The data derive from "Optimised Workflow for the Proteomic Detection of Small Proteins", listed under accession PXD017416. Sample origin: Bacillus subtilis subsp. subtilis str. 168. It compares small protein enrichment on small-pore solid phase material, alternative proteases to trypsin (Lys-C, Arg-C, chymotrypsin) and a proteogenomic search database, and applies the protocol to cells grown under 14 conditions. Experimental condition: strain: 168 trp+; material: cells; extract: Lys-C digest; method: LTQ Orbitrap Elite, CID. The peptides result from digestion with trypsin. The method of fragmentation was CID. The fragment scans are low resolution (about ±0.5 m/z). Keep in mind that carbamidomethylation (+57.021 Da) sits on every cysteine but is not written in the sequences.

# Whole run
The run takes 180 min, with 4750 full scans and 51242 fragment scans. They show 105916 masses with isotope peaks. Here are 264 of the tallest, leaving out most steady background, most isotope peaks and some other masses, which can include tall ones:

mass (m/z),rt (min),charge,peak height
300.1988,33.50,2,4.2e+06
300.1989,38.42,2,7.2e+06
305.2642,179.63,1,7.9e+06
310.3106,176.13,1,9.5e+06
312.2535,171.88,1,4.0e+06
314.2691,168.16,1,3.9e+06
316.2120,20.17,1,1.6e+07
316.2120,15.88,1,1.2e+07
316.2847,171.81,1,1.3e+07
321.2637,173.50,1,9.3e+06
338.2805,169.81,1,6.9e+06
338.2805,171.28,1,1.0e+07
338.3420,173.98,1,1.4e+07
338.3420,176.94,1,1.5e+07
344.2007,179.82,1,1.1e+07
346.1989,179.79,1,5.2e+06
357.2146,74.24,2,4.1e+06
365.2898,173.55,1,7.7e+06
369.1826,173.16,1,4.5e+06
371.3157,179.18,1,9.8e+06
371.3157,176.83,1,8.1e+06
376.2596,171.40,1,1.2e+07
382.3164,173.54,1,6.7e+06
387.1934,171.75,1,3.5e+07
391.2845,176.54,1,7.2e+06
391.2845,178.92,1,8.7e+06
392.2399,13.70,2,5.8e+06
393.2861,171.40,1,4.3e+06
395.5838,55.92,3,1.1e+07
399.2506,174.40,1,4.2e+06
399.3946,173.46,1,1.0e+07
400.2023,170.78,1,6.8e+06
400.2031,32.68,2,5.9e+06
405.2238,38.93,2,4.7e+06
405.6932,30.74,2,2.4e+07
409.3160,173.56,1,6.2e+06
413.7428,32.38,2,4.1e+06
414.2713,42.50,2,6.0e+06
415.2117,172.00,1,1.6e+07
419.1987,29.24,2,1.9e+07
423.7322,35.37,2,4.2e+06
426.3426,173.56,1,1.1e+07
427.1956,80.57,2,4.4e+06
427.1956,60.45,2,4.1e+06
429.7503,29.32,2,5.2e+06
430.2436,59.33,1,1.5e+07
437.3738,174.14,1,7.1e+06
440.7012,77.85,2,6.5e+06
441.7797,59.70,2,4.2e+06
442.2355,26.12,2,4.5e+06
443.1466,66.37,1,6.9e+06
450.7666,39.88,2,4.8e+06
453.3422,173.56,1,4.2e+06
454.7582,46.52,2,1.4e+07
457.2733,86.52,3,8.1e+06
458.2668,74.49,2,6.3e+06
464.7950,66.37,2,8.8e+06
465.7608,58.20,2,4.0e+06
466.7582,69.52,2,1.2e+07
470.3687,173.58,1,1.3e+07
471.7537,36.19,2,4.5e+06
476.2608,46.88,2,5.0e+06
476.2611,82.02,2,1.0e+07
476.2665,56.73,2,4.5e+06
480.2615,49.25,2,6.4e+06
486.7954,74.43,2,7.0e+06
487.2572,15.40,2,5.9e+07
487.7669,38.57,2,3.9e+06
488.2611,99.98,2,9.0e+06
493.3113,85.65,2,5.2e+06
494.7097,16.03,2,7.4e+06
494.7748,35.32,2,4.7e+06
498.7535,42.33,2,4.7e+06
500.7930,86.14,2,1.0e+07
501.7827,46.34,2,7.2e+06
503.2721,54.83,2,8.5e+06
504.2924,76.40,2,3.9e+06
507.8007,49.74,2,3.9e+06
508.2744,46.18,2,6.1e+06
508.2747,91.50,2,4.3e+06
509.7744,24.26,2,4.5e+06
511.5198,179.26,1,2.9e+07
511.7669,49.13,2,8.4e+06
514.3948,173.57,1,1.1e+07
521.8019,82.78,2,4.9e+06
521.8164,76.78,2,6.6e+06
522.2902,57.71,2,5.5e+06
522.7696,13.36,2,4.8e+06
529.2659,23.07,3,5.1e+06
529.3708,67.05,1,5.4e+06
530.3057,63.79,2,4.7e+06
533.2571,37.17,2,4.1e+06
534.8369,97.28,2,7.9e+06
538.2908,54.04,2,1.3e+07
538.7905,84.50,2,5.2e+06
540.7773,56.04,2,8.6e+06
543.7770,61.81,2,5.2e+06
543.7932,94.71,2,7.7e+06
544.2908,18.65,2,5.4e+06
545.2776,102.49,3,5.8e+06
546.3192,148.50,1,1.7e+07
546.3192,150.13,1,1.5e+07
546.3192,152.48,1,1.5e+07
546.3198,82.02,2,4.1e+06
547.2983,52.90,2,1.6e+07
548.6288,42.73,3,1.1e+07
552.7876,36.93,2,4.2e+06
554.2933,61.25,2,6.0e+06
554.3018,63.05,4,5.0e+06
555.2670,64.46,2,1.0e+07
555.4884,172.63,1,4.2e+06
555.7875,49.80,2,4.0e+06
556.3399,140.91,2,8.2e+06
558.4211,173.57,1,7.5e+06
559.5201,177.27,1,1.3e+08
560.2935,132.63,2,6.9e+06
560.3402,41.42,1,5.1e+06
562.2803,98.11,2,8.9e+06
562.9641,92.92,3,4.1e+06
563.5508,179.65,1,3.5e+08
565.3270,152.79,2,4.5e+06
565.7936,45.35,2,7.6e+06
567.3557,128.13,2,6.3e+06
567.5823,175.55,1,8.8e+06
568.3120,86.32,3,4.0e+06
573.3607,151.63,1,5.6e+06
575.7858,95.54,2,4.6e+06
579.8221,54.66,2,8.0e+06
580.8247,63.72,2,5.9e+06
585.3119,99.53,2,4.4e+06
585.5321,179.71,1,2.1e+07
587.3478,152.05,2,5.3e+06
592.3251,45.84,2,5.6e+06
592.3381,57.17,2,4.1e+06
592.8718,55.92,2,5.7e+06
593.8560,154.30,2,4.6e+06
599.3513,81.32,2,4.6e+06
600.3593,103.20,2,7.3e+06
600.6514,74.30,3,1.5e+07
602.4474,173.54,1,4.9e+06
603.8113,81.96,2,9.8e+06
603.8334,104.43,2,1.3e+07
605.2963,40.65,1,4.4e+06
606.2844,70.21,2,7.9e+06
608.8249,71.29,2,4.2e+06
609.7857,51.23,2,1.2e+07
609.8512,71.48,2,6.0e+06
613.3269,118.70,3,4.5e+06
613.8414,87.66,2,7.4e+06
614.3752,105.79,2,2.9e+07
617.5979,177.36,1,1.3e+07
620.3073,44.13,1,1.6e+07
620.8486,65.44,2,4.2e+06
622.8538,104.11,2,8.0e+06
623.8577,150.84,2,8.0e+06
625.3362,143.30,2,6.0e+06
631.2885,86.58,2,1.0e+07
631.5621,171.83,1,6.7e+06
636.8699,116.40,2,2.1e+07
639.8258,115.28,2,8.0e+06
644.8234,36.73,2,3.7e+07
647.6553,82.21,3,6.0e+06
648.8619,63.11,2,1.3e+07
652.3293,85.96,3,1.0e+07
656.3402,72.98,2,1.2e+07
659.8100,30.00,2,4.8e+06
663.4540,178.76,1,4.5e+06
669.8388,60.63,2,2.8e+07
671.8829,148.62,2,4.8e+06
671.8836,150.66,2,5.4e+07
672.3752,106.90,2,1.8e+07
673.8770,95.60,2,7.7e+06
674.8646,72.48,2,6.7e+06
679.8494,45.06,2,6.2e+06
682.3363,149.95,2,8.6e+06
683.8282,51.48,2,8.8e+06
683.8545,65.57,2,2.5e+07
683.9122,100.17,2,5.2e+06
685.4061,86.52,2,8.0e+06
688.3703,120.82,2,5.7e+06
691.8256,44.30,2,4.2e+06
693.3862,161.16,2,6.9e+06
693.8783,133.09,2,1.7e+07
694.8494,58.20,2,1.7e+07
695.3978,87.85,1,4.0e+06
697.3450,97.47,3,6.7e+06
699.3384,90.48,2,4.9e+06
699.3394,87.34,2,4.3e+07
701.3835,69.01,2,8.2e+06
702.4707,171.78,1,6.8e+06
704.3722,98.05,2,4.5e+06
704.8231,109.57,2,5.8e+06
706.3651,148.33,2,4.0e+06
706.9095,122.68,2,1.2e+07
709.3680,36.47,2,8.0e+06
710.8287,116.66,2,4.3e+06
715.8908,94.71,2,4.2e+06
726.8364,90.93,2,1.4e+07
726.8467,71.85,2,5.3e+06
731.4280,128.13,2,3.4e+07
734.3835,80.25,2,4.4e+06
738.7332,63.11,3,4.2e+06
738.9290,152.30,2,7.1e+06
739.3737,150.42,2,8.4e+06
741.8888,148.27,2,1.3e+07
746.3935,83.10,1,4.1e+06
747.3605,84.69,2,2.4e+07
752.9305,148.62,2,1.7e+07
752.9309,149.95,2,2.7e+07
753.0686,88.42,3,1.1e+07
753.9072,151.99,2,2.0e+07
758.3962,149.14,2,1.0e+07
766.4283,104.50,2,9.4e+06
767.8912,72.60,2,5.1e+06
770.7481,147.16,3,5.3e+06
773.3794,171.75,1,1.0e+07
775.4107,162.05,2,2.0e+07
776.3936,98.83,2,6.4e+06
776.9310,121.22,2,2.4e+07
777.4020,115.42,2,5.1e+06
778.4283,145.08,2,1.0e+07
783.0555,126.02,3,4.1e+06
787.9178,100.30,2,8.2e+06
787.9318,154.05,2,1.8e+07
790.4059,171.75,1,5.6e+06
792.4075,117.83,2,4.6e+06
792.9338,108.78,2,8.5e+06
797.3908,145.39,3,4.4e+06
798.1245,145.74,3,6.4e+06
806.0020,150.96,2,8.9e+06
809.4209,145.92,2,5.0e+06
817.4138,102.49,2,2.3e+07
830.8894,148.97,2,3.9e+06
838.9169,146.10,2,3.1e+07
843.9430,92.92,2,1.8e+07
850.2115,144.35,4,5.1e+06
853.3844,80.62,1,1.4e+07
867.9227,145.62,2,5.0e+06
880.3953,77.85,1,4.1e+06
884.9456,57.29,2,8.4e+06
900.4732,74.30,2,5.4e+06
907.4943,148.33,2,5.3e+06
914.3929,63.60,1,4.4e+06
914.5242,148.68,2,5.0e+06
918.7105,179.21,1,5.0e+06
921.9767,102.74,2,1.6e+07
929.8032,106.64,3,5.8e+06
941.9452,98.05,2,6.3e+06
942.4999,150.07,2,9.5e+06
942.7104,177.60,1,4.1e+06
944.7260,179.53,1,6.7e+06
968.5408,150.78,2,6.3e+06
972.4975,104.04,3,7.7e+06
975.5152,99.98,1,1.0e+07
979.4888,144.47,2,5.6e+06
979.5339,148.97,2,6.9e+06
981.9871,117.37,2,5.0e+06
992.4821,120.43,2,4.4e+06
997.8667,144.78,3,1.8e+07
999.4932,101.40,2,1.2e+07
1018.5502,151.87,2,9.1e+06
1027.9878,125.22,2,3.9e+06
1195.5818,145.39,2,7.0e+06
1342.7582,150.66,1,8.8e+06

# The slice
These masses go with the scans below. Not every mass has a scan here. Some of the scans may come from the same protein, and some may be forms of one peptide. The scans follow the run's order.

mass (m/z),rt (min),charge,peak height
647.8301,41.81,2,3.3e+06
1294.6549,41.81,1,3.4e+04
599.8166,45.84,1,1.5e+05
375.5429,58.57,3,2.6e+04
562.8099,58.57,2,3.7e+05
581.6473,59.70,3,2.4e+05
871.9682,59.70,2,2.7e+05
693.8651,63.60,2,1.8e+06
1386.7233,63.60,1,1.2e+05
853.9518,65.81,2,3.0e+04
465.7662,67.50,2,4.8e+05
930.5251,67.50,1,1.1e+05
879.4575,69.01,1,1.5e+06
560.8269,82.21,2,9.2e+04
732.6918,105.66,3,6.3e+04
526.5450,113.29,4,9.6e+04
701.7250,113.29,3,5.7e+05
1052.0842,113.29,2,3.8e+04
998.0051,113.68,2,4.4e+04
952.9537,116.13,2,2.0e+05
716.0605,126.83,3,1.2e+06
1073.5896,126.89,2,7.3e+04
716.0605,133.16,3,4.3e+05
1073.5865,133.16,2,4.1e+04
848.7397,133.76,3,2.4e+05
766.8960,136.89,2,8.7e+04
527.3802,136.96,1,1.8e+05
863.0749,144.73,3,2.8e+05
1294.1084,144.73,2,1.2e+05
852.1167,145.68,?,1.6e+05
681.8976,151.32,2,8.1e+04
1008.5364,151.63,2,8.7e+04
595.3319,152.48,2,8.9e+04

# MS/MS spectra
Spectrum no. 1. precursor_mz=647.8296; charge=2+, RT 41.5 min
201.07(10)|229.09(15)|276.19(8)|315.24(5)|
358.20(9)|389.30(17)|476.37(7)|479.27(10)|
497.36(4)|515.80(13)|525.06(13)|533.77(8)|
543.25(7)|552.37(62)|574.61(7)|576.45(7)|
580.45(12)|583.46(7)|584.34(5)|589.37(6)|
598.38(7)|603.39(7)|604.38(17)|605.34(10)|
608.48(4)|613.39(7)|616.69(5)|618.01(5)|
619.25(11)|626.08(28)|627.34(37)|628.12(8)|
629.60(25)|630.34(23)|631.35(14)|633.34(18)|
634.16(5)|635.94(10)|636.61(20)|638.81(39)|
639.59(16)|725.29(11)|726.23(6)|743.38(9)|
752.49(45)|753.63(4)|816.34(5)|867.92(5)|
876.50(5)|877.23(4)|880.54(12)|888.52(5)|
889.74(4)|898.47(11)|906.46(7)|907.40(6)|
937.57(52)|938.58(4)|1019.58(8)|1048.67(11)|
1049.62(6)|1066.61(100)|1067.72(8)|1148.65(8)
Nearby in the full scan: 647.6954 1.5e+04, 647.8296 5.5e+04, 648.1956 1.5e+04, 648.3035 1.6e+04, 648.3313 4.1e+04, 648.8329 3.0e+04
Annotated peaks: 276.19 (y2 +EK) | 389.30 (y3 +I) | 552.37 (y4 +Y) | 752.49 (y6 +TV) | 880.54 (y7 +Q) | 937.57 (y8 +G) | 1066.61 (y9 +E) | 533.77 (y9 2+) | 598.38 (y10 2+ +E) | 229.09 (b2 +VE) | 358.20 (b3 +E) | 543.25 (b5 +GQ) | 743.38 (b7 +TV) | 906.46 (b8 +Y) | 1019.58 (b9 +I) | 1148.65 (b10 +E) | 633.34 (y5-H2O) | 1048.67 (y9-H2O) | 589.37 (y10-H2O 2+) | 627.34 (b6-NH3) | 888.52 (b8-H2O) | 201.07 (a2) | 638.81 (parent-H2O 2+) | 634.16 (y5-H2O 13C) | 753.63 (y6 13C) | 938.58 (y8 13C) | 1067.72 (y9 13C)
Candidate sequences:
1) VEEGQTVYIEK, probability 0.99

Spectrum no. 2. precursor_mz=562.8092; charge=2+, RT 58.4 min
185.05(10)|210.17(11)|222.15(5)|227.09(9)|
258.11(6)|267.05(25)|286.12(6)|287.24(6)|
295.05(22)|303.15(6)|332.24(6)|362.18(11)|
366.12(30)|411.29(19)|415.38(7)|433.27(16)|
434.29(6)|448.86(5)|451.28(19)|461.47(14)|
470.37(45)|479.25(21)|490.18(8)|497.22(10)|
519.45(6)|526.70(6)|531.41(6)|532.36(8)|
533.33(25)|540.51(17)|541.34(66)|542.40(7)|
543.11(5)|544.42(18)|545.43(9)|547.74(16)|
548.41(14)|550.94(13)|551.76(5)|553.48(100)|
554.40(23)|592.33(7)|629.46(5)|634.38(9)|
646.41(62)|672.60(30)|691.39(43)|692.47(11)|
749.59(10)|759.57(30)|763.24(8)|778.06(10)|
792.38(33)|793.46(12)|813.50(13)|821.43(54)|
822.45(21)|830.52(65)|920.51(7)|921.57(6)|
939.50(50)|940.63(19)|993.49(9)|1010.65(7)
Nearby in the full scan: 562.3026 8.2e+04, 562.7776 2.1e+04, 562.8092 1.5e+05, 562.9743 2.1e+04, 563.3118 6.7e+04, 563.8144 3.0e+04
Annotated peaks: 362.18 (y4) | 533.33 (y5 +K(+43.01)) | 646.41 (y6 +I) | 759.57 (y7 +I) | 830.52 (y8 +A) | 993.49 (y9 +Y) | 497.22 (y9 2+) | 295.05 (b2 +MY) | 366.12 (b3 +A) | 479.25 (b4 +I) | 592.33 (b5 +I) | 629.46 (y6-NH3) | 813.50 (y8-NH3) | 267.05 (a2) | 451.28 (a4) | 553.48 (parent-H2O 2+)
Candidate sequences:
1) MYAIIK(+43.01)TGGK, probability 0.85
2) none of these, probability 0.15

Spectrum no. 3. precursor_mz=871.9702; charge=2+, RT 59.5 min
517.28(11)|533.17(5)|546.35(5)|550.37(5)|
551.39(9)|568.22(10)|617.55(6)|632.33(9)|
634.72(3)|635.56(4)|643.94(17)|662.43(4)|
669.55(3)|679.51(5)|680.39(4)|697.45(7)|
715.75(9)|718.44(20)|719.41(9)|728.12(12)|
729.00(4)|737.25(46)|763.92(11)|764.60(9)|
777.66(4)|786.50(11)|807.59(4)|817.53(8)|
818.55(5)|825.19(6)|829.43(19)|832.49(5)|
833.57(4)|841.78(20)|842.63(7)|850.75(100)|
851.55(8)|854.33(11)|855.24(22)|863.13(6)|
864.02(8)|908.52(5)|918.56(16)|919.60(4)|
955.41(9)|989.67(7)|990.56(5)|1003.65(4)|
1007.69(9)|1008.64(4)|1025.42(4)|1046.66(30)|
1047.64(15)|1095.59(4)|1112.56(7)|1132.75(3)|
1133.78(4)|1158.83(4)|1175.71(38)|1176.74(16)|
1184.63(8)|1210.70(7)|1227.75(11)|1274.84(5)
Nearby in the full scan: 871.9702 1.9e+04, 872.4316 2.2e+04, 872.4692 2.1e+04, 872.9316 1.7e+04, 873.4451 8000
Annotated peaks: 546.35 (y4) | 718.44 (y6 +TA) | 817.53 (y7 +V) | 918.56 (y8 +T) | 989.67 (y9 +A) | 1046.66 (y10 +G) | 1175.71 (y11 +E) | 1274.84 (y12 +V) | 737.25 (y14 2+ +PT) | 568.22 (b6) | 697.45 (b7 +E) | 1025.42 (b11) | 728.12 (y14-H2O 2+) | 550.37 (b6-H2O) | 551.39 (b6-NH3) | 908.52 (b10-H2O) | 863.13 (parent-H2O 2+) | 719.41 (y6 13C) | 818.55 (y7 13C) | 919.60 (y8 13C) | 990.56 (y9 13C) | 1047.64 (y10 13C) | 1176.74 (y11 13C)
Candidate sequences:
1) VGNPTVEGATVTAK(+43.01)VEK, probability 0.85
2) none of these, probability 0.15

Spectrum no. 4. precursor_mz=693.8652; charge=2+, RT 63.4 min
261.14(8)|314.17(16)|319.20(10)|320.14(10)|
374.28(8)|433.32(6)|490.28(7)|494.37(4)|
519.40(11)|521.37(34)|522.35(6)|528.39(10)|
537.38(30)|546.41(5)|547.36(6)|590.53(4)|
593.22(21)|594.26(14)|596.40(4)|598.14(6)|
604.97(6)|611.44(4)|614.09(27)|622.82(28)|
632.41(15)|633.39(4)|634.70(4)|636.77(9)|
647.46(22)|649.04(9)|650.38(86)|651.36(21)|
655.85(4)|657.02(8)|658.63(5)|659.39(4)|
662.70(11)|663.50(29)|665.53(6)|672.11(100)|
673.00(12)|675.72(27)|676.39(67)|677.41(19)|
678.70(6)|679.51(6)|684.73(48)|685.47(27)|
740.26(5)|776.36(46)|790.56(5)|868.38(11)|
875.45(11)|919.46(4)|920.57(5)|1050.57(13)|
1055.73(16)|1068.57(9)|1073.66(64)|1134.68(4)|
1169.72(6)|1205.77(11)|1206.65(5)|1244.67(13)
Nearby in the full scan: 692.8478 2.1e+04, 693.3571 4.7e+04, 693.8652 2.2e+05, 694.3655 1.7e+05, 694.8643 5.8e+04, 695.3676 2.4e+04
Annotated peaks: 319.20 (y3 +TAK) | 519.40 (y5 +TV) | 590.53 (y6 +A) | 647.46 (y7 +G) | 776.36 (y8 +E) | 875.45 (y9 +V) | 1073.66 (y11 +PT) | 537.38 (y11 2+) | 1244.67 (y13 +GN) | 622.82 (y13 2+) | 314.17 (b3 +(+43.01)-VGN) | 611.44 (b6 +PTV) | 740.26 (b7 +E) | 868.38 (b9 +GA) | 1068.57 (b11 +TV) | 614.09 (y13-H2O 2+) | 494.37 (b5-H2O) | 593.22 (b6-H2O) | 1050.57 (b11-H2O) | 684.73 (parent-H2O 2+)
Candidate sequences:
1) (+43.01)-VGNPTVEGATVTAK, probability 0.85
2) none of these, probability 0.15

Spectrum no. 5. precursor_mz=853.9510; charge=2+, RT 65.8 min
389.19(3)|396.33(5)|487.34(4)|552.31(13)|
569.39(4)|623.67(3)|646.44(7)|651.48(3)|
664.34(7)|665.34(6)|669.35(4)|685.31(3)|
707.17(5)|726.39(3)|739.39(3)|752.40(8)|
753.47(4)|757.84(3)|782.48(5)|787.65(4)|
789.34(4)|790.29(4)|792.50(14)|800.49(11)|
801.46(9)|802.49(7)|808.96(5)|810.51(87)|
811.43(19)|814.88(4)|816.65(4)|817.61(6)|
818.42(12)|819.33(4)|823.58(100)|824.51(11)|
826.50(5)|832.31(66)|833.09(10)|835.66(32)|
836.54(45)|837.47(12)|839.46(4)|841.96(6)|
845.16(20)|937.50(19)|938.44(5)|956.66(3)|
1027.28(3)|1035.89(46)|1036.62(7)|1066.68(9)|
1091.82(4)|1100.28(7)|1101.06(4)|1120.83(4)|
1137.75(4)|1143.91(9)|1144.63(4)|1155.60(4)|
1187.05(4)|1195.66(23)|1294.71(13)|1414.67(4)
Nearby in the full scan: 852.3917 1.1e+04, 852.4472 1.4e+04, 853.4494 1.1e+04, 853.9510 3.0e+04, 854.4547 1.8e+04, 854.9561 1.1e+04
Relative to scan 1, the neutral mass is about 412.24 Da heavier. The peaks in common include scan 1's y3, y4, y8 and y9. Shifted by that mass: that scan's b7 to 1155.60 (b10 here).
Annotated peaks: 389.19 (y3 +IEK) | 552.31 (y4 +Y) | 651.48 (y5 +V) | 937.50 (y8 +GQT) | 1066.68 (y9 +E) | 1195.66 (y10 +E) | 1294.71 (y11 +V) | 1155.60 (b10) | 396.33 (b3-NH3) | 810.51 (b7-NH3) | 1137.75 (b10-H2O) | 1414.67 (b12-NH3) | 845.16 (parent-H2O 2+) | 811.43 (b7-NH3 13C)
Candidate sequences:
1) (+43.01)-QIKVEEGQTVYIEK, probability 0.70
2) QIK(+43.01)VEEGQTVYIEK, probability 0.20
Too few site-determining ions to place the modification firmly.

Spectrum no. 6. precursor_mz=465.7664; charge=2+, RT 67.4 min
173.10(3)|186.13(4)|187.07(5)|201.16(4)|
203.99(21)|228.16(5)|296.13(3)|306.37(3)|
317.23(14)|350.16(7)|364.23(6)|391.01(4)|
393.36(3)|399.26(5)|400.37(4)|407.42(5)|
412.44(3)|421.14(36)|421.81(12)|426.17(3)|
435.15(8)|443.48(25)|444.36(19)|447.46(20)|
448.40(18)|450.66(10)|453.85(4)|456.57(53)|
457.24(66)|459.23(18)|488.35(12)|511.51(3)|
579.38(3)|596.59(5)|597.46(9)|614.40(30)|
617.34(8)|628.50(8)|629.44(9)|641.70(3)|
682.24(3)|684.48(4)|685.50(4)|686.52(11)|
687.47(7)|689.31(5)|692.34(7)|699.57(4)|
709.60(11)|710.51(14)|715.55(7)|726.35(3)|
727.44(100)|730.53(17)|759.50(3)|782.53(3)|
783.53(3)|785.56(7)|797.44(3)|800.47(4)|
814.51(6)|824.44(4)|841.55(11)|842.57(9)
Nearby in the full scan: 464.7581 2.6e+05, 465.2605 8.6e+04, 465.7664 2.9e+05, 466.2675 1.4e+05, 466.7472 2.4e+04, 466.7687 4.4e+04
Annotated peaks: 203.99 (y2 +NA) | 317.23 (y3 +I) | 488.35 (y4 +K(+43.01)) | 617.34 (y5 +E) | 730.53 (y6 +I) | 201.16 (b2 +VT) | 614.40 (b5 +IEK(+43.01)) | 727.44 (b6 +I) | 841.55 (b7 +N) | 421.14 (b7 2+) | 186.13 (y2-H2O) | 187.07 (y2-NH3) | 814.51 (y7-NH3) | 597.46 (b5-NH3) | 710.51 (b6-NH3) | 824.44 (b7-NH3) | 173.10 (a2) | 457.24 (parent-H2O 2+)
Candidate sequences:
1) VTIEK(+43.01)INA, probability 0.90

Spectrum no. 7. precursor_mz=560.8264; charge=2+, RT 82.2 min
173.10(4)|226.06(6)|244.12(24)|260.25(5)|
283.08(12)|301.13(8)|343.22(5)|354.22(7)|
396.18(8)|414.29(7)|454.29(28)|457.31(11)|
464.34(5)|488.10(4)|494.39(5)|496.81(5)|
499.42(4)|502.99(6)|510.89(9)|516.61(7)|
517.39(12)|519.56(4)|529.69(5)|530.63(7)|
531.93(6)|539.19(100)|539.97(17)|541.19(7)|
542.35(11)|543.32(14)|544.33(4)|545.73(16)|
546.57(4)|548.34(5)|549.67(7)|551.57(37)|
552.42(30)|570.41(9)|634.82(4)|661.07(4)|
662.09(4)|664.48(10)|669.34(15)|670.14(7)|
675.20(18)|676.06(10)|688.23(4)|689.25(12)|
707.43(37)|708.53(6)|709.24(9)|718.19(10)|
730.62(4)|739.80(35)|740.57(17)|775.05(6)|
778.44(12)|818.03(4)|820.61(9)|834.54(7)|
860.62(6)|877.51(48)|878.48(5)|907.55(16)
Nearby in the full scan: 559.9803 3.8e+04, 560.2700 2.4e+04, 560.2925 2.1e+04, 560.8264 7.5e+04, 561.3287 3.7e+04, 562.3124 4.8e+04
Annotated peaks: 244.12 (y2 +PK) | 343.22 (y3 +V) | 457.31 (y4 +N) | 570.41 (y5 +L) | 707.43 (y6 +H) | 354.22 (y6 2+) | 820.61 (y7 +L) | 907.55 (y8 +S) | 454.29 (y8 2+) | 510.89 (y9 2+ +I) | 301.13 (b3 +(+43.01)-GIS) | 414.29 (b4 +L) | 664.48 (b6 +HL) | 778.44 (b7 +N) | 877.51 (b8 +V) | 283.08 (b3-H2O) | 396.18 (b4-H2O) | 551.57 (parent-H2O 2+) | 708.53 (y6 13C) | 878.48 (b8 13C)
Candidate sequences:
1) (+43.01)-GISLHLNVPK, probability 0.90

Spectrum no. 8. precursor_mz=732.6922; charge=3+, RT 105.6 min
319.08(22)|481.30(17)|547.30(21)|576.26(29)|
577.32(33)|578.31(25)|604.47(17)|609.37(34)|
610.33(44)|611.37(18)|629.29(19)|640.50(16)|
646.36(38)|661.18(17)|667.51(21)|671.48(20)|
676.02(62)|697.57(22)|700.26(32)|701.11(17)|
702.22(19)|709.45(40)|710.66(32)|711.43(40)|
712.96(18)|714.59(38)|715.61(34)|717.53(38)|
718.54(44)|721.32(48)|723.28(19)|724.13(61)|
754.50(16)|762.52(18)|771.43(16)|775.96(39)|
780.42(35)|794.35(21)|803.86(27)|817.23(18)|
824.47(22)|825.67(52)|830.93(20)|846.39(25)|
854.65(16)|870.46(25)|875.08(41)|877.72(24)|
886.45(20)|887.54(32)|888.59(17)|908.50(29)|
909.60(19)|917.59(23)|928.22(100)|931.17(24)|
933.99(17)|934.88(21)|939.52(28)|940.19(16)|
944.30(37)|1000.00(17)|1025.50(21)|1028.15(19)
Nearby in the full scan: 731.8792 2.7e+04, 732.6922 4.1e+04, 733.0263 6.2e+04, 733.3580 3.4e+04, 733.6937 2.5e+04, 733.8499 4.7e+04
Annotated peaks: 481.30 (y3 +K(+43.01)YK) | 610.33 (y4 +E) | 709.45 (y5 +V) | 780.42 (y6 +A) | 908.50 (y7 +Q) | 640.50 (y11 2+) | 676.02 (y12 2+ +A) | 775.96 (y14 2+ +AE) | 825.67 (y15 2+ +V) | 875.08 (y16 2+ +V) | 939.52 (y17 2+ +E) | 319.08 (b3 +NGF) | 547.30 (b5 +EV) | 646.36 (b6 +V) | 717.53 (b7 +A) | 846.39 (b8 +E) | 917.59 (b9 +A) | 609.37 (b12 2+ +ENG) | 794.35 (b16 2+) | 944.30 (b18 2+ +EK(+43.01)) | 1025.50 (b19 2+ +Y) | 629.29 (b6-NH3) | 611.37 (y4 13C) | 909.60 (y7 13C)
Candidate sequences:
1) NGFEVVAEAENGAQAVEK(+43.01)YK, probability 0.90

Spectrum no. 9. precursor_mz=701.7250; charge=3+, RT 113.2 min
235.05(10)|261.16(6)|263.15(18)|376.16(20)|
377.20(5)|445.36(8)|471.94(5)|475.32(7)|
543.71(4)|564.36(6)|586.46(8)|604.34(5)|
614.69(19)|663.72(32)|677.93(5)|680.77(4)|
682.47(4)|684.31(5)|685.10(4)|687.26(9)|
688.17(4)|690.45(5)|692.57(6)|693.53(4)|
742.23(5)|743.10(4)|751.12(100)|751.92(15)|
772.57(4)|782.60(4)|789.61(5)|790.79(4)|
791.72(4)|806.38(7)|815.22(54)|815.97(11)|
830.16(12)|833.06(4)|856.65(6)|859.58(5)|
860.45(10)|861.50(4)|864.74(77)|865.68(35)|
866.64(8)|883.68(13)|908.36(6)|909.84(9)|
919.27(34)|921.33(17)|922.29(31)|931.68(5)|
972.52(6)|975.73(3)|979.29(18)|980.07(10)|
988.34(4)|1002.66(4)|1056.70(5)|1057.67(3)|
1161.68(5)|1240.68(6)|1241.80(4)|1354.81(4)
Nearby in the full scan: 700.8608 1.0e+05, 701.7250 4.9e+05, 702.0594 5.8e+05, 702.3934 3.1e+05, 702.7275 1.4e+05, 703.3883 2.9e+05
Annotated peaks: 261.16 (y2 +NK) | 445.36 (y4 +AI) | 687.26 (y6 +LE) | 471.94 (y8 2+ +RV) | 751.12 (y13 2+) | 815.22 (y14 2+ +K) | 864.74 (y15 2+ +V) | 921.33 (y16 2+ +I) | 614.69 (y16 3+) | 663.72 (y17 3+ +F) | 263.15 (b2 +DF) | 376.16 (b3 +I) | 475.32 (b4 +V) | 975.73 (b8) | 1161.68 (b10 +AD) | 830.16 (b14 2+) | 922.29 (b16 2+ +AI) | 979.29 (b17 2+ +N) | 586.46 (b5-NH3) | 682.47 (b6-H2O) | 235.05 (a2) | 377.20 (b3 13C) | 688.17 (y6 13C)
Candidate sequences:
1) DFIVKPFQADRVLEAINK, probability 0.99

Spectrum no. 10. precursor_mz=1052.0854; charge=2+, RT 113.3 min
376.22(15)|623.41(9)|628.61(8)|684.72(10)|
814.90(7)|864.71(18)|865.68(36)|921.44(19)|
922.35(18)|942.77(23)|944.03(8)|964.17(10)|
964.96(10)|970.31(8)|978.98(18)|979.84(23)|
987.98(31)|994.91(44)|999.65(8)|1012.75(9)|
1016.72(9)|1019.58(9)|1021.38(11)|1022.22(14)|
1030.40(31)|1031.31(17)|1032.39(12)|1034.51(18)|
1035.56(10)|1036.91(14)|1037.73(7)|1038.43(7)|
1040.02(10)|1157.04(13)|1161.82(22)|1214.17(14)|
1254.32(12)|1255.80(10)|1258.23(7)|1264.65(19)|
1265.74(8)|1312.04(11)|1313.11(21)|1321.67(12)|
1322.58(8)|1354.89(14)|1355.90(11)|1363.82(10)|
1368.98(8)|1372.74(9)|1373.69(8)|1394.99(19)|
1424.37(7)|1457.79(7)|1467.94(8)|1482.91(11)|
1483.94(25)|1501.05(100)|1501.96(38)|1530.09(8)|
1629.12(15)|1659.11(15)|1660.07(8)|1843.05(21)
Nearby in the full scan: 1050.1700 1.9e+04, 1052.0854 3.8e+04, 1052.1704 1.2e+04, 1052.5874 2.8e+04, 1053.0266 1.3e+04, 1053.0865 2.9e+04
The same neutral mass as scan 9, in a different charge state and at about the same time. Recurring here: that scan's b10, y15 2+ and y16 2+.
Annotated peaks: 942.77 (y8) | 1501.05 (y13) | 1629.12 (y14 +K) | 864.71 (y15 2+ +V) | 921.44 (y16 2+ +I) | 994.91 (y17 2+ +F) | 1161.82 (b10) | 1530.09 (b13 +RVL) | 1659.11 (b14 +E) | 865.68 (b15 2+ +A) | 1843.05 (b16 +I) | 1482.91 (y13-H2O) | 1483.94 (y13-NH3) | 970.31 (b17-H2O 2+) | 1501.96 (y13 13C) | 1660.07 (b14 13C)
Candidate sequences:
1) DFIVKPFQADRVLEAINK, probability 0.99

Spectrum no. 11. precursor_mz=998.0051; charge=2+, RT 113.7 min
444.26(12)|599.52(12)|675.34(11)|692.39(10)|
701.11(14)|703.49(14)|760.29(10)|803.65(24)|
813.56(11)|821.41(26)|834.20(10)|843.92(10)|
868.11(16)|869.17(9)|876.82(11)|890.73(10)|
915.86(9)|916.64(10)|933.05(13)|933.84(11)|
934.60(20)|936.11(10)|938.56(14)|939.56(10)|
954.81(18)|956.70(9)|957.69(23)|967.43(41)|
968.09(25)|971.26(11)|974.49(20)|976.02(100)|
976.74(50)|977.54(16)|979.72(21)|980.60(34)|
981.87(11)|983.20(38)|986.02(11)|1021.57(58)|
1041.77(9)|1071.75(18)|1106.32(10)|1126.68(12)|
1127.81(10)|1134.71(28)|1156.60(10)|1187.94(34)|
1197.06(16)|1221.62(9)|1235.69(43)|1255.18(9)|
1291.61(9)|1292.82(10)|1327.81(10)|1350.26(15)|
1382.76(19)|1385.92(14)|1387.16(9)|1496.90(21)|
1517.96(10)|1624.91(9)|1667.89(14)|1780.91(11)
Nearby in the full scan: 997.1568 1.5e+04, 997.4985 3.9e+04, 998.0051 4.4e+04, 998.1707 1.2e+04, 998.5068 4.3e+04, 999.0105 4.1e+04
Annotated peaks: 444.26 (y4) | 692.39 (y6 +TF) | 821.41 (y7 +E) | 934.60 (y8 +I) | 1021.57 (y9 +S) | 1134.71 (y10 +L) | 1235.69 (y11 +T) | 1382.76 (y12 +F) | 1496.90 (y13 +N) | 1624.91 (y14 +Q) | 760.29 (b6) | 974.49 (b8 +TL) | 675.34 (y6-NH3) | 1156.60 (b10-H2O)
Candidate sequences:
1) IEQQNFTLSIETFEPAK, probability 0.99

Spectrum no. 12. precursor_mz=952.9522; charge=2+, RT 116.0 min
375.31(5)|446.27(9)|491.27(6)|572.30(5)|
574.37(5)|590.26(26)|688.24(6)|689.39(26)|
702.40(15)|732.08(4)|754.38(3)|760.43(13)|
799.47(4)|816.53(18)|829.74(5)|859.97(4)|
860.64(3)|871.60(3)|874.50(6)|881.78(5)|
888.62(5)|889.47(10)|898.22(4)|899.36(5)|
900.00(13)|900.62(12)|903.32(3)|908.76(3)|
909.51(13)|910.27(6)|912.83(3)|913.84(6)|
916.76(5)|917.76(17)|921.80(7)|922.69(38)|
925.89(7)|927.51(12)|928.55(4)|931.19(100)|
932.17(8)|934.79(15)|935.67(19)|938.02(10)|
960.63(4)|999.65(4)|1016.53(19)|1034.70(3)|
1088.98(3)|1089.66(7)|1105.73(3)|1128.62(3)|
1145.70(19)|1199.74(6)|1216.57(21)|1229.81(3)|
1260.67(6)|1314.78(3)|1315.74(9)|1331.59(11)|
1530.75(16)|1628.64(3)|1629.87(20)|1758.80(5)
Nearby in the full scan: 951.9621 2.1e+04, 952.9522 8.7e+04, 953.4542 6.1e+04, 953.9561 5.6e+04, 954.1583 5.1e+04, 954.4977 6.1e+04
Annotated peaks: 375.31 (y3 +VEK) | 446.27 (y4 +A) | 574.37 (y5 +Q) | 702.40 (y7 +GA) | 816.53 (y8 +N) | 1016.53 (y10 +AE) | 1145.70 (y11 +E) | 1216.57 (y12 +A) | 1315.74 (y13 +V) | 874.50 (y17 2+) | 491.27 (b4) | 590.26 (b5 +V) | 689.39 (b6 +V) | 760.43 (b7 +A) | 889.47 (b8 +E) | 960.63 (b9 +A) | 1089.66 (b10 +E) | 1260.67 (b12 +NG) | 1331.59 (b13 +A) | 1530.75 (b15 +QA) | 1629.87 (b16 +V) | 1758.80 (b17 +E) | 799.47 (y8-NH3) | 927.51 (y9-H2O) | 1128.62 (y11-NH3) | 572.30 (b5-H2O) | 871.60 (b8-H2O)
Candidate sequences:
1) (+43.01)-NGFEVVAEAENGAQAVEK, probability 0.90

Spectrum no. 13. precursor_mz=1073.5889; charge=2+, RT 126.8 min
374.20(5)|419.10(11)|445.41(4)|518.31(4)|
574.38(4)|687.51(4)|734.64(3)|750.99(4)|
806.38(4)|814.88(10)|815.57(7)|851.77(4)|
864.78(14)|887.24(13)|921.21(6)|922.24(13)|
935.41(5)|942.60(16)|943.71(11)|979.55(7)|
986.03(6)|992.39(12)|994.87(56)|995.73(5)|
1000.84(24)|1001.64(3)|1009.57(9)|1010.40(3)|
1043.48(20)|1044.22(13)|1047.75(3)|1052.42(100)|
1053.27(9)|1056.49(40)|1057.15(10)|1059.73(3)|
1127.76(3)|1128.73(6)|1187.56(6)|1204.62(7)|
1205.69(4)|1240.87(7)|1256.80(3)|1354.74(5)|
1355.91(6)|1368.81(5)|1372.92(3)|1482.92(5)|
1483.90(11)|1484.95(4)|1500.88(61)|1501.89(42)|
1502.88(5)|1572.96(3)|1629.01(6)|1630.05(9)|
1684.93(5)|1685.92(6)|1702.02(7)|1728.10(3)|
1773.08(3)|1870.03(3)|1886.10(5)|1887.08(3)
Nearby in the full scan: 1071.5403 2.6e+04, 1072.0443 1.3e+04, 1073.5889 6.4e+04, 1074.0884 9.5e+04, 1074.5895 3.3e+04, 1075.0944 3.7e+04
Relative to scan 10, the neutral mass is about 43.01 Da heavier. Recurring here: that scan's y8, y13, y14, y15 2+, y16 2+ and y17 2+. Moved by the same mass, divided by the ion's charge: scan 10's b10 to 1204.62, b13 to 1572.96, b14 to 1702.02, b15 2+ to 887.24, b16 to 1886.10.
Annotated peaks: 374.20 (y3 +INK) | 445.41 (y4 +A) | 574.38 (y5 +E) | 687.51 (y6 +L) | 942.60 (y8 +RV) | 1128.73 (y10 +AD) | 1256.80 (y11 +Q) | 1500.88 (y13 +PF) | 750.99 (y13 2+) | 1629.01 (y14 +K) | 814.88 (y14 2+) | 1728.10 (y15 +V) | 864.78 (y15 2+) | 921.21 (y16 2+ +I) | 994.87 (y17 2+ +F) | 419.10 (b3 +(+43.01)-DFI) | 518.31 (b4 +V) | 1204.62 (b10) | 1572.96 (b13 +RVL) | 1702.02 (b14 +E) | 1773.08 (b15 +A) | 887.24 (b15 2+) | 1886.10 (b16 +I) | 1482.92 (y13-H2O) | 1483.90 (y13-NH3) | 1187.56 (b10-NH3) | 1684.93 (b14-NH3) | 1000.84 (b17 2+ or b8-H2O) | 943.71 (y8 13C) | 1205.69 (b10 13C) | 1484.95 (y13-NH3 13C) | 1501.89 (y13 13C) | 1685.92 (b14-NH3 13C) | 1887.08 (b16 13C)
Candidate sequences:
1) (+43.01)-DFIVKPFQADRVLEAINK, probability 0.85
2) none of these, probability 0.15

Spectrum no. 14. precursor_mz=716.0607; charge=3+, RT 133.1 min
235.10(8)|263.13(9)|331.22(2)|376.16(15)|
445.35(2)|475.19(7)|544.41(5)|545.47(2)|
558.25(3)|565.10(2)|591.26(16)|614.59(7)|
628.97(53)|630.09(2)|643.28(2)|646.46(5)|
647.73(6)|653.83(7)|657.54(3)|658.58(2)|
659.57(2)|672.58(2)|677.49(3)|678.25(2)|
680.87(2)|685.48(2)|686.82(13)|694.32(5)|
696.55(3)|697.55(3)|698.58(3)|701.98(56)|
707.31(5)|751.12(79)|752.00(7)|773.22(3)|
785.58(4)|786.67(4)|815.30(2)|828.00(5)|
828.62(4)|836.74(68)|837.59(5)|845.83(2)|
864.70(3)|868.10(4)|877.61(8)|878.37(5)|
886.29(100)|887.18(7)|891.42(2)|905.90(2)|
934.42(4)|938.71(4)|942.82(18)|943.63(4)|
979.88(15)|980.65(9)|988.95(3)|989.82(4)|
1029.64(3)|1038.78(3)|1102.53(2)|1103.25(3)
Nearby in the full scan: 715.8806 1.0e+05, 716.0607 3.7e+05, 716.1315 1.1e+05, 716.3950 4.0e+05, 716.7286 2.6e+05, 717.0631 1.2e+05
Against scan 9, the neutral mass is about 43.01 Da heavier. The peaks in common include scan 9's b2, b3, b4, y4 and y13 2+. Shifted by that mass, divided by the ion's charge: scan 9's y14 2+ to 836.74, y15 2+ to 886.29.
Annotated peaks: 445.35 (y4) | 701.98 (y12 2+) | 751.12 (y13 2+ +P) | 836.74 (y14 2+ +K(+43.01)) | 886.29 (y15 2+ +V) | 591.26 (y15 3+) | 263.13 (b2 +DF) | 376.16 (b3 +I) | 475.19 (b4 +V) | 646.46 (b5 +K(+43.01)) | 235.10 (a2) | 628.97 (y11 2+ or y16 3+) | 942.82 (y16 2+ or y8)
Candidate sequences:
1) DFIVK(+43.01)PFQADRVLEAINK, probability 0.90

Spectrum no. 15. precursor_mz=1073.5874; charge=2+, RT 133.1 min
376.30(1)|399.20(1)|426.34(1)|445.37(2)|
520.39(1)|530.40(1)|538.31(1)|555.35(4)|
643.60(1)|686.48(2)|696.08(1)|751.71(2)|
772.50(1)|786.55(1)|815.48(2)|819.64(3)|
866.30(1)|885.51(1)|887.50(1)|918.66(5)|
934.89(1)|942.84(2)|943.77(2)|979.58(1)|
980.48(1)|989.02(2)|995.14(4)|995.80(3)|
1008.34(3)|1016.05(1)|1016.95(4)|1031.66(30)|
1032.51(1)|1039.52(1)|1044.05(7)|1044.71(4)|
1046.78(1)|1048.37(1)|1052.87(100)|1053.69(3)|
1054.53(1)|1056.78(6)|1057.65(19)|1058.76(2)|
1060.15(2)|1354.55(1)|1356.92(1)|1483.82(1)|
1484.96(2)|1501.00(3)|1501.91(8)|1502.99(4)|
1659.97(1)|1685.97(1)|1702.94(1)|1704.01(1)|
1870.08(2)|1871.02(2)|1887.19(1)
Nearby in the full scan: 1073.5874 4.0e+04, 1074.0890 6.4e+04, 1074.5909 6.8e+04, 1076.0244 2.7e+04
Annotated peaks: 1057.65 (y9) | 1501.00 (y13) | 1058.76 (y9 13C)
Candidate sequences:
1) DFIVK(+43.01)PFQADRVLEAINK, probability 0.25
2) (+43.01)-DFIVKPFQADRVLEAINK, probability 0.05
3) none of these, probability 0.70
Too few site-determining ions to place the modification firmly.

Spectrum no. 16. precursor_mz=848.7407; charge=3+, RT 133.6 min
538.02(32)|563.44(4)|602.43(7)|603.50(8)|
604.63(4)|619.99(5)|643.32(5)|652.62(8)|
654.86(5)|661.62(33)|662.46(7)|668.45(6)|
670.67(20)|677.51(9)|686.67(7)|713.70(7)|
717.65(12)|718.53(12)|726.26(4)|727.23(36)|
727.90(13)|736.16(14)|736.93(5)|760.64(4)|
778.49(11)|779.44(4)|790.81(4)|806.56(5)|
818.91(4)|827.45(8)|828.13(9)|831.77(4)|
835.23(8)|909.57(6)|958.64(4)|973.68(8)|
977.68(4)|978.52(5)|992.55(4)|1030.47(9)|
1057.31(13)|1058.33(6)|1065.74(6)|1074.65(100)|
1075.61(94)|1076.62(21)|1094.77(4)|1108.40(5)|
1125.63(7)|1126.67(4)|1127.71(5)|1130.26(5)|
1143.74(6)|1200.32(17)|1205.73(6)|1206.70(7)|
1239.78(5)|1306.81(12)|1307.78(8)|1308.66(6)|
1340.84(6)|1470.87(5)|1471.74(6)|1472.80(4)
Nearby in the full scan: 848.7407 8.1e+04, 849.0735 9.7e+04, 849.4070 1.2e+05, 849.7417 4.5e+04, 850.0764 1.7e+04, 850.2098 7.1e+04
Annotated peaks: 602.43 (y6) | 717.65 (y7 +D) | 977.68 (y9 +EM) | 1074.65 (y10 +P) | 538.02 (y10 2+) | 1205.73 (y11 +M) | 603.50 (y11 2+) | 1306.81 (y12 +T) | 778.49 (b7) | 1125.63 (b10 +TMD) | 619.99 (b11 2+ +I) | 670.67 (b12 2+ +T) | 1470.87 (b13 +M) | 736.16 (b13 2+) | 1057.31 (b19 2+) | 992.55 (b9-H2O) | 661.62 (b12-H2O 2+) | 727.23 (b13-H2O 2+) | 779.44 (b7 13C) | 1126.67 (b10 13C) | 1307.78 (y12 13C)
Candidate sequences:
1) EHSPDLVTMDITMPEMDGITALK, probability 0.90

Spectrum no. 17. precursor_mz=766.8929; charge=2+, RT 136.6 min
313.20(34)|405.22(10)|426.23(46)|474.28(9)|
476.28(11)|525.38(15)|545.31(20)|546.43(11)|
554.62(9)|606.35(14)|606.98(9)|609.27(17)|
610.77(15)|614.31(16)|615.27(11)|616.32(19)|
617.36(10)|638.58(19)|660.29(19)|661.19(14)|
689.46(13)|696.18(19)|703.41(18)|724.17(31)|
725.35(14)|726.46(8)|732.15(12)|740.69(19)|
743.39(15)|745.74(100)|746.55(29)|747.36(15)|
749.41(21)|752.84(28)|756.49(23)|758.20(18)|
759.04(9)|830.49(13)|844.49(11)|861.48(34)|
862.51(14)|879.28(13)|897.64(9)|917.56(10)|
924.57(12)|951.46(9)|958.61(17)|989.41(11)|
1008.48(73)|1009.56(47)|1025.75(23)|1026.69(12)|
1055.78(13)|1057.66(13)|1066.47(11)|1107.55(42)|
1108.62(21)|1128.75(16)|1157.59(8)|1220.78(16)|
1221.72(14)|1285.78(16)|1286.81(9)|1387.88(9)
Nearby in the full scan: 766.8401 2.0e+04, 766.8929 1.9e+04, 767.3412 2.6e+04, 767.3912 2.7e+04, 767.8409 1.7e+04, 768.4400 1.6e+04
Annotated peaks: 609.27 (y5) | 724.17 (y6 +D) | 861.48 (y7 +H) | 1008.48 (y8 +F) | 1107.55 (y9 +V) | 1220.78 (y10 +L) | 313.20 (b3 +(+43.01)-GIV) | 426.23 (b4 +L) | 525.38 (b5 +V) | 924.57 (b8 +FHD) | 1285.78 (b11 +MTE) | 758.20 (parent-H2O 2+) | 725.35 (y6 13C) | 862.51 (y7 13C) | 1009.56 (y8 13C) | 1108.62 (y9 13C) | 1221.72 (y10 13C) | 1286.81 (b11 13C)
Candidate sequences:
1) (+43.01)-GIVLVFHDMTETK, probability 0.85
2) none of these, probability 0.15

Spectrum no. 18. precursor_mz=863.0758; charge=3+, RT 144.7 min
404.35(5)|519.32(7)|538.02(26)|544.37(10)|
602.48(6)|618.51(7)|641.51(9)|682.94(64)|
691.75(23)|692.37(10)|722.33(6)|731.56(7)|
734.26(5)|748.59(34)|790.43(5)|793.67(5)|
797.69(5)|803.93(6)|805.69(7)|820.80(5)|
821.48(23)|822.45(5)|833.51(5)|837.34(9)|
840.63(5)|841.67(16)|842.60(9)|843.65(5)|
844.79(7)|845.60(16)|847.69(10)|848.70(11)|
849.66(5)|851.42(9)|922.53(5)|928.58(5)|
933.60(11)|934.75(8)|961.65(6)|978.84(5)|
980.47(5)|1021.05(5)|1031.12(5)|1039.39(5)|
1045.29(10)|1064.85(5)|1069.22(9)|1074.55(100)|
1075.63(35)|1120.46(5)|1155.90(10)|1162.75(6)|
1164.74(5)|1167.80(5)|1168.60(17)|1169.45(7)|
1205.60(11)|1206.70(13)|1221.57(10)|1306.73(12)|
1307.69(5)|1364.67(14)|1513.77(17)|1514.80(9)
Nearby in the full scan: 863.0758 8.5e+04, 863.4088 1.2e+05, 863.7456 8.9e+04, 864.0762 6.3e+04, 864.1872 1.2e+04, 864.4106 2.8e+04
Relative to scan 16, this peptide measures about 43.01 Da heavier. The peaks in common include that scan's y6, y10, y10 2+, y11 and y12. Shifted by that mass, divided by the ion's charge: that scan's b7 to 821.48, b10 to 1168.60, b11 2+ to 641.51, b12 2+ to 691.75, b13 to 1513.77.
Annotated peaks: 602.48 (y6) | 848.70 (y8 +MD) | 1074.55 (y10 +PE) | 538.02 (y10 2+) | 1205.60 (y11 +M) | 1306.73 (y12 +T) | 833.51 (y15 2+ +MDI) | 933.60 (y17 2+ +VT) | 722.33 (b6) | 821.48 (b7 +V) | 922.53 (b8 +T) | 1168.60 (b10 +MD) | 641.51 (b11 2+ +I) | 691.75 (b12 2+ +T) | 1513.77 (b13 +M) | 1164.74 (b21 2+) | 1364.67 (b12-H2O) | 682.94 (b12-H2O 2+) | 748.59 (b13-H2O 2+) | 822.45 (b7 13C) | 849.66 (y8 13C) | 1075.63 (y10 13C) | 1169.45 (b10 13C) | 1307.69 (y12 13C) | 1514.80 (b13 13C)
Candidate sequences:
1) (+43.01)-EHSPDLVTMDITMPEMDGITALK, probability 0.65
2) none of these, probability 0.35

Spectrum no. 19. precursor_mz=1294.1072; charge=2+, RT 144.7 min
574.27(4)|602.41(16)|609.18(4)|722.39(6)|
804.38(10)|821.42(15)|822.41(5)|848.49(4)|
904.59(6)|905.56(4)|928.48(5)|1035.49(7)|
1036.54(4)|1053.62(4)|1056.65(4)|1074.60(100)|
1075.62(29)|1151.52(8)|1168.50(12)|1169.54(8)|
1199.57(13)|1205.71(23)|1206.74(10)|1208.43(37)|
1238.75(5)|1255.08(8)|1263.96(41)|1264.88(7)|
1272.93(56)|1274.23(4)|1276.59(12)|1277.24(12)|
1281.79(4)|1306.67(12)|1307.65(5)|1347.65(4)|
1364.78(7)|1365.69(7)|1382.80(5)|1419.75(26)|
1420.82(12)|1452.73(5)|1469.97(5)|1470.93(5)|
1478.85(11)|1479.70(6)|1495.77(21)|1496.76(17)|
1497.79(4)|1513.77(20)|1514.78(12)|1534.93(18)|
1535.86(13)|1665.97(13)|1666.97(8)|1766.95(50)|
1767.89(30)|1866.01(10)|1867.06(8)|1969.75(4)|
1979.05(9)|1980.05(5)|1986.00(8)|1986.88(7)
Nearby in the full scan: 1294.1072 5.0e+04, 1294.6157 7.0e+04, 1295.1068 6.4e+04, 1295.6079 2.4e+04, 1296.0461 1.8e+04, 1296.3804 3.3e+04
Against scan 16, this peptide measures about 43.00 Da heavier. Recurring here: scan 16's y6, y10, y11 and y12. Moved by the same mass: that scan's b7 to 821.42, b10 to 1168.50, b13 to 1513.77.
Annotated peaks: 602.41 (y6) | 848.49 (y8 +MD) | 1074.60 (y10 +PE) | 1205.71 (y11 +M) | 1306.67 (y12 +T) | 1419.75 (y13 +I) | 1534.93 (y14 +D) | 1665.97 (y15 +M) | 1766.95 (y16 +T) | 1866.01 (y17 +V) | 1979.05 (y18 +L) | 1208.43 (y22 2+) | 609.18 (b5) | 722.39 (b6 +L) | 821.42 (b7 +V) | 1053.62 (b9 +TM) | 1168.50 (b10 +D) | 1281.79 (b11 +I) | 1382.80 (b12 +T) | 1513.77 (b13 +M) | 1986.00 (b17) | 1056.65 (y10-H2O) | 804.38 (b7-NH3) | 904.59 (b8-H2O) | 1035.49 (b9-H2O) | 1151.52 (b10-NH3) | 1364.78 (b12-H2O) | 1365.69 (b12-NH3) | 1495.77 (b13-H2O) | 822.41 (b7 13C) | 905.56 (b8-H2O 13C) | 1075.62 (y10 13C) | 1169.54 (b10 13C) | 1206.74 (y11 13C) | 1307.65 (y12 13C) | 1420.82 (y13 13C) | 1496.76 (b13-H2O 13C) | 1514.78 (b13 13C) | 1535.86 (y14 13C) | 1666.97 (y15 13C) | 1767.89 (y16 13C) | 1867.06 (y17 13C) | 1980.05 (y18 13C) | 1986.88 (b17 13C)
Candidate sequences:
1) (+43.01)-EHSPDLVTMDITMPEMDGITALK, probability 0.75
2) none of these, probability 0.25

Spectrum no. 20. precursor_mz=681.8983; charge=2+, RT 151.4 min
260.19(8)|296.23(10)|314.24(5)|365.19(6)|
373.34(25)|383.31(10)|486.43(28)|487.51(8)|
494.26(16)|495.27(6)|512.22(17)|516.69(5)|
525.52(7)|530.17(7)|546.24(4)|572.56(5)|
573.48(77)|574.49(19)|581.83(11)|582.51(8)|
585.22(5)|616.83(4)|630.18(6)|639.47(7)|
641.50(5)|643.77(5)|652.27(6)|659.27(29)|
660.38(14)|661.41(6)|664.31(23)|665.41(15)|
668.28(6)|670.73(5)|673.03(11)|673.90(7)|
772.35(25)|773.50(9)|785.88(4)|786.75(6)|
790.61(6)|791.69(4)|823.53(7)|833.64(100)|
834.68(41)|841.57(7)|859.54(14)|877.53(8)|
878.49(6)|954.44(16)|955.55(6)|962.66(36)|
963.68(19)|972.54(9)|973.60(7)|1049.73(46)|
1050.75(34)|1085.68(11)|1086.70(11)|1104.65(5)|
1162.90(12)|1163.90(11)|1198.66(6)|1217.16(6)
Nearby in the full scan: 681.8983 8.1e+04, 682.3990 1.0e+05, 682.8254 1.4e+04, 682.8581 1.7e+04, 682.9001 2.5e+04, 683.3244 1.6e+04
Annotated peaks: 260.19 (y2 +LK) | 373.34 (y3 +I) | 486.43 (y4 +I) | 573.48 (y5 +S) | 833.64 (y7 +FL) | 962.66 (y8 +E) | 1049.73 (y9 +S) | 525.52 (y9 2+) | 1162.90 (y10 +L) | 314.24 (b3 +EAL) | 530.17 (b5 +SE) | 790.61 (b7 +FL) | 877.53 (b8 +S) | 296.23 (b3-H2O) | 383.31 (b4-H2O) | 512.22 (b5-H2O) | 859.54 (b8-H2O) | 972.54 (b9-H2O) | 1085.68 (b10-H2O) | 1198.66 (b11-H2O) | 673.03 (parent-H2O 2+) | 487.51 (y4 13C) | 574.49 (y5 13C) | 834.68 (y7 13C) | 963.68 (y8 13C) | 1050.75 (y9 13C) | 1163.90 (y10 13C)
Candidate sequences:
1) EALSEFLSIILK, probability 0.99

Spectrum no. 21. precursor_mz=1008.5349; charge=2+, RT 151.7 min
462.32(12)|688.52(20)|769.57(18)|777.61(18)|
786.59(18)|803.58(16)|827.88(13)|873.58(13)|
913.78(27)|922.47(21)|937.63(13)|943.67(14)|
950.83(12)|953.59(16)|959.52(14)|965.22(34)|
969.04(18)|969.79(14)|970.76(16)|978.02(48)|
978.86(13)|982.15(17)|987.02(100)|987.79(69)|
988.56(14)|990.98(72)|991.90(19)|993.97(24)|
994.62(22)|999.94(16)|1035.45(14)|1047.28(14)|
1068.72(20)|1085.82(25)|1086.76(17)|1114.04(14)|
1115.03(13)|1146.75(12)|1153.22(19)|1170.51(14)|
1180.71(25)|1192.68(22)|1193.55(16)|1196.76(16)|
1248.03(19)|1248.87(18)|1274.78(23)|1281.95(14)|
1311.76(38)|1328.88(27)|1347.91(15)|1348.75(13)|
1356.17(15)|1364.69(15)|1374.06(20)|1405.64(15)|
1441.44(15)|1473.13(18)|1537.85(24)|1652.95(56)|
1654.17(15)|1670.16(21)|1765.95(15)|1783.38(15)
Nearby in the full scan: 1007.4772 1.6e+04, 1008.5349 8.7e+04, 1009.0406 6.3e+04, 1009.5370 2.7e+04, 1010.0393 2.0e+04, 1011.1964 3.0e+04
Annotated peaks: 462.32 (y4) | 688.52 (y6 +LL) | 803.58 (y7 +D) | 786.59 (b6) | 873.58 (b7 +S) | 1085.82 (b9 +LV) | 1328.88 (b11 +QD) | 1670.16 (b14 +LLD) | 769.57 (b6-NH3) | 1068.72 (b9-NH3) | 1196.76 (b10-NH3) | 1311.76 (b11-NH3) | 1652.95 (b14-NH3) | 913.78 (y8-H2O or y16-H2O 2+) | 999.94 (parent-H2O 2+) | 1086.76 (b9 13C)
Candidate sequences:
1) (+43.01)-ESERLQSLVQDLLDLSK, probability 0.80
2) none of these, probability 0.20

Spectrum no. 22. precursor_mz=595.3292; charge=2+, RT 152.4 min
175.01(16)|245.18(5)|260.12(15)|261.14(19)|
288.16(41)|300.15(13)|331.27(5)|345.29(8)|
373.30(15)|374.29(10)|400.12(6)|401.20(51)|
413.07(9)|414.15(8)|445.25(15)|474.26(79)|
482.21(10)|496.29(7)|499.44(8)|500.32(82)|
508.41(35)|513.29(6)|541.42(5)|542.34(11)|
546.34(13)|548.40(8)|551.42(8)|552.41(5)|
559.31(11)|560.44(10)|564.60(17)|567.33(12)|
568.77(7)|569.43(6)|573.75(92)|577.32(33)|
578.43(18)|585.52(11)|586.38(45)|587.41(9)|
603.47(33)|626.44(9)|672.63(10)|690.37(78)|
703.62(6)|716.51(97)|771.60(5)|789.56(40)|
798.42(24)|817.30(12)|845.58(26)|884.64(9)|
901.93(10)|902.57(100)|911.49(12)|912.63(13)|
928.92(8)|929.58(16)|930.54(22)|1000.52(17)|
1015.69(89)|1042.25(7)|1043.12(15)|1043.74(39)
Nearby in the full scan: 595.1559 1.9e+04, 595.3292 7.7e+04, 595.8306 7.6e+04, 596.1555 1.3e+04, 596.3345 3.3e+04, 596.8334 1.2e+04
Annotated peaks: 373.30 (y3 +LLK) | 603.47 (y5 +ET) | 716.51 (y6 +I) | 845.58 (y7 +E) | 902.57 (y8 +G) | 1015.69 (y9 +L) | 508.41 (y9 2+) | 175.01 (b1 +(+43.01)-M) | 288.16 (b2 +L) | 345.29 (b3 +G) | 474.26 (b4 +E) | 817.30 (b7 +IET) | 930.54 (b8 +L) | 1043.74 (b9 +L) | 569.43 (b5-H2O) | 559.31 (a5) | 260.12 (a2 or y2) | 586.38 (parent-H2O 2+)
Candidate sequences:
1) (+43.01)-MLGEIETLLK, probability 0.85
2) none of these, probability 0.15

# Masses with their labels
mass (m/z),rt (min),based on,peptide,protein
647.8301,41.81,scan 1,VEEGQTVYIEK,rplU
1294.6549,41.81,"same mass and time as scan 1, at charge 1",VEEGQTVYIEK,rplU
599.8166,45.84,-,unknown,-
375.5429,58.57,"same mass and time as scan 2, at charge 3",MYAIIK(+43.01)TGGK,rplU
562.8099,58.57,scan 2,MYAIIK(+43.01)TGGK,rplU
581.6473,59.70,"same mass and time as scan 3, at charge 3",VGNPTVEGATVTAK(+43.01)VEK,rplU
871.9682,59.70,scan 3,VGNPTVEGATVTAK(+43.01)VEK,rplU
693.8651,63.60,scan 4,(+43.01)-VGNPTVEGATVTAK,rplU
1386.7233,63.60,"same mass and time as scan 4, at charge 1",(+43.01)-VGNPTVEGATVTAK,rplU
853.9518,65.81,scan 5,(+43.01)-QIKVEEGQTVYIEK (site uncertain),rplU
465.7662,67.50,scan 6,VTIEK(+43.01)INA,rplU
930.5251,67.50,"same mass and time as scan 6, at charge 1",VTIEK(+43.01)INA,rplU
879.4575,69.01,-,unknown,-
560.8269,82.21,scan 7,(+43.01)-GISLHLNVPK,phoR
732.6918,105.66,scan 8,NGFEVVAEAENGAQAVEK(+43.01)YK,cheY
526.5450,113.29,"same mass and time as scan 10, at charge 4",DFIVKPFQADRVLEAINK,cheY
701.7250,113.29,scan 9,DFIVKPFQADRVLEAINK,cheY
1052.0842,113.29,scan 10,DFIVKPFQADRVLEAINK,cheY
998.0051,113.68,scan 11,IEQQNFTLSIETFEPAK,phoR
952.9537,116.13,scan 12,(+43.01)-NGFEVVAEAENGAQAVEK,cheY
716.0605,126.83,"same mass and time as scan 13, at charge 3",(+43.01)-DFIVKPFQADRVLEAINK,cheY
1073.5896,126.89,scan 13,(+43.01)-DFIVKPFQADRVLEAINK,cheY
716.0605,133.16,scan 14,DFIVK(+43.01)PFQADRVLEAINK,cheY
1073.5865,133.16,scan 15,DFIVK(+43.01)PFQADRVLEAINK (only a guess),"cheY, if the peptide is right"
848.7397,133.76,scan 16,EHSPDLVTMDITMPEMDGITALK,cheY
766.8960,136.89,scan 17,(+43.01)-GIVLVFHDMTETK,phoR
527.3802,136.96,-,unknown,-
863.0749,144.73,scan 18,(+43.01)-EHSPDLVTMDITMPEMDGITALK (uncertain),"cheY, if the peptide is right"
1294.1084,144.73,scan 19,(+43.01)-EHSPDLVTMDITMPEMDGITALK (uncertain),"cheY, if the peptide is right"
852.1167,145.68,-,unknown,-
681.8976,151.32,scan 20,EALSEFLSIILK,phoR
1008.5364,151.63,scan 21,(+43.01)-ESERLQSLVQDLLDLSK (uncertain),"phoR, if the peptide is right"
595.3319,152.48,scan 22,(+43.01)-MLGEIETLLK,phoR

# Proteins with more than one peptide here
- Scans 1, 2, 3, 4, 5 and 6: 6 peptides of Large ribosomal subunit protein bL21 (rplU, P26908). These scans cover residues 1-24, 48-64 and 95-102 of its 102 residues.
- Scans 7, 11, 17, 20 and 22: 5 peptides of Alkaline phosphatase synthesis sensor protein PhoR (phoR, P23545). These scans cover residues 333-345, 385-396, 414-440 and 447-456 of its 579 residues. Scan 21 may belong here too.
- Scans 8, 9, 10, 12, 13, 14 and 16: 4 peptides of Chemotaxis protein CheY (cheY, P24072). These scans cover residues 25-67 and 100-117 of its 120 residues. Scans 15, 18 and 19 may belong here too.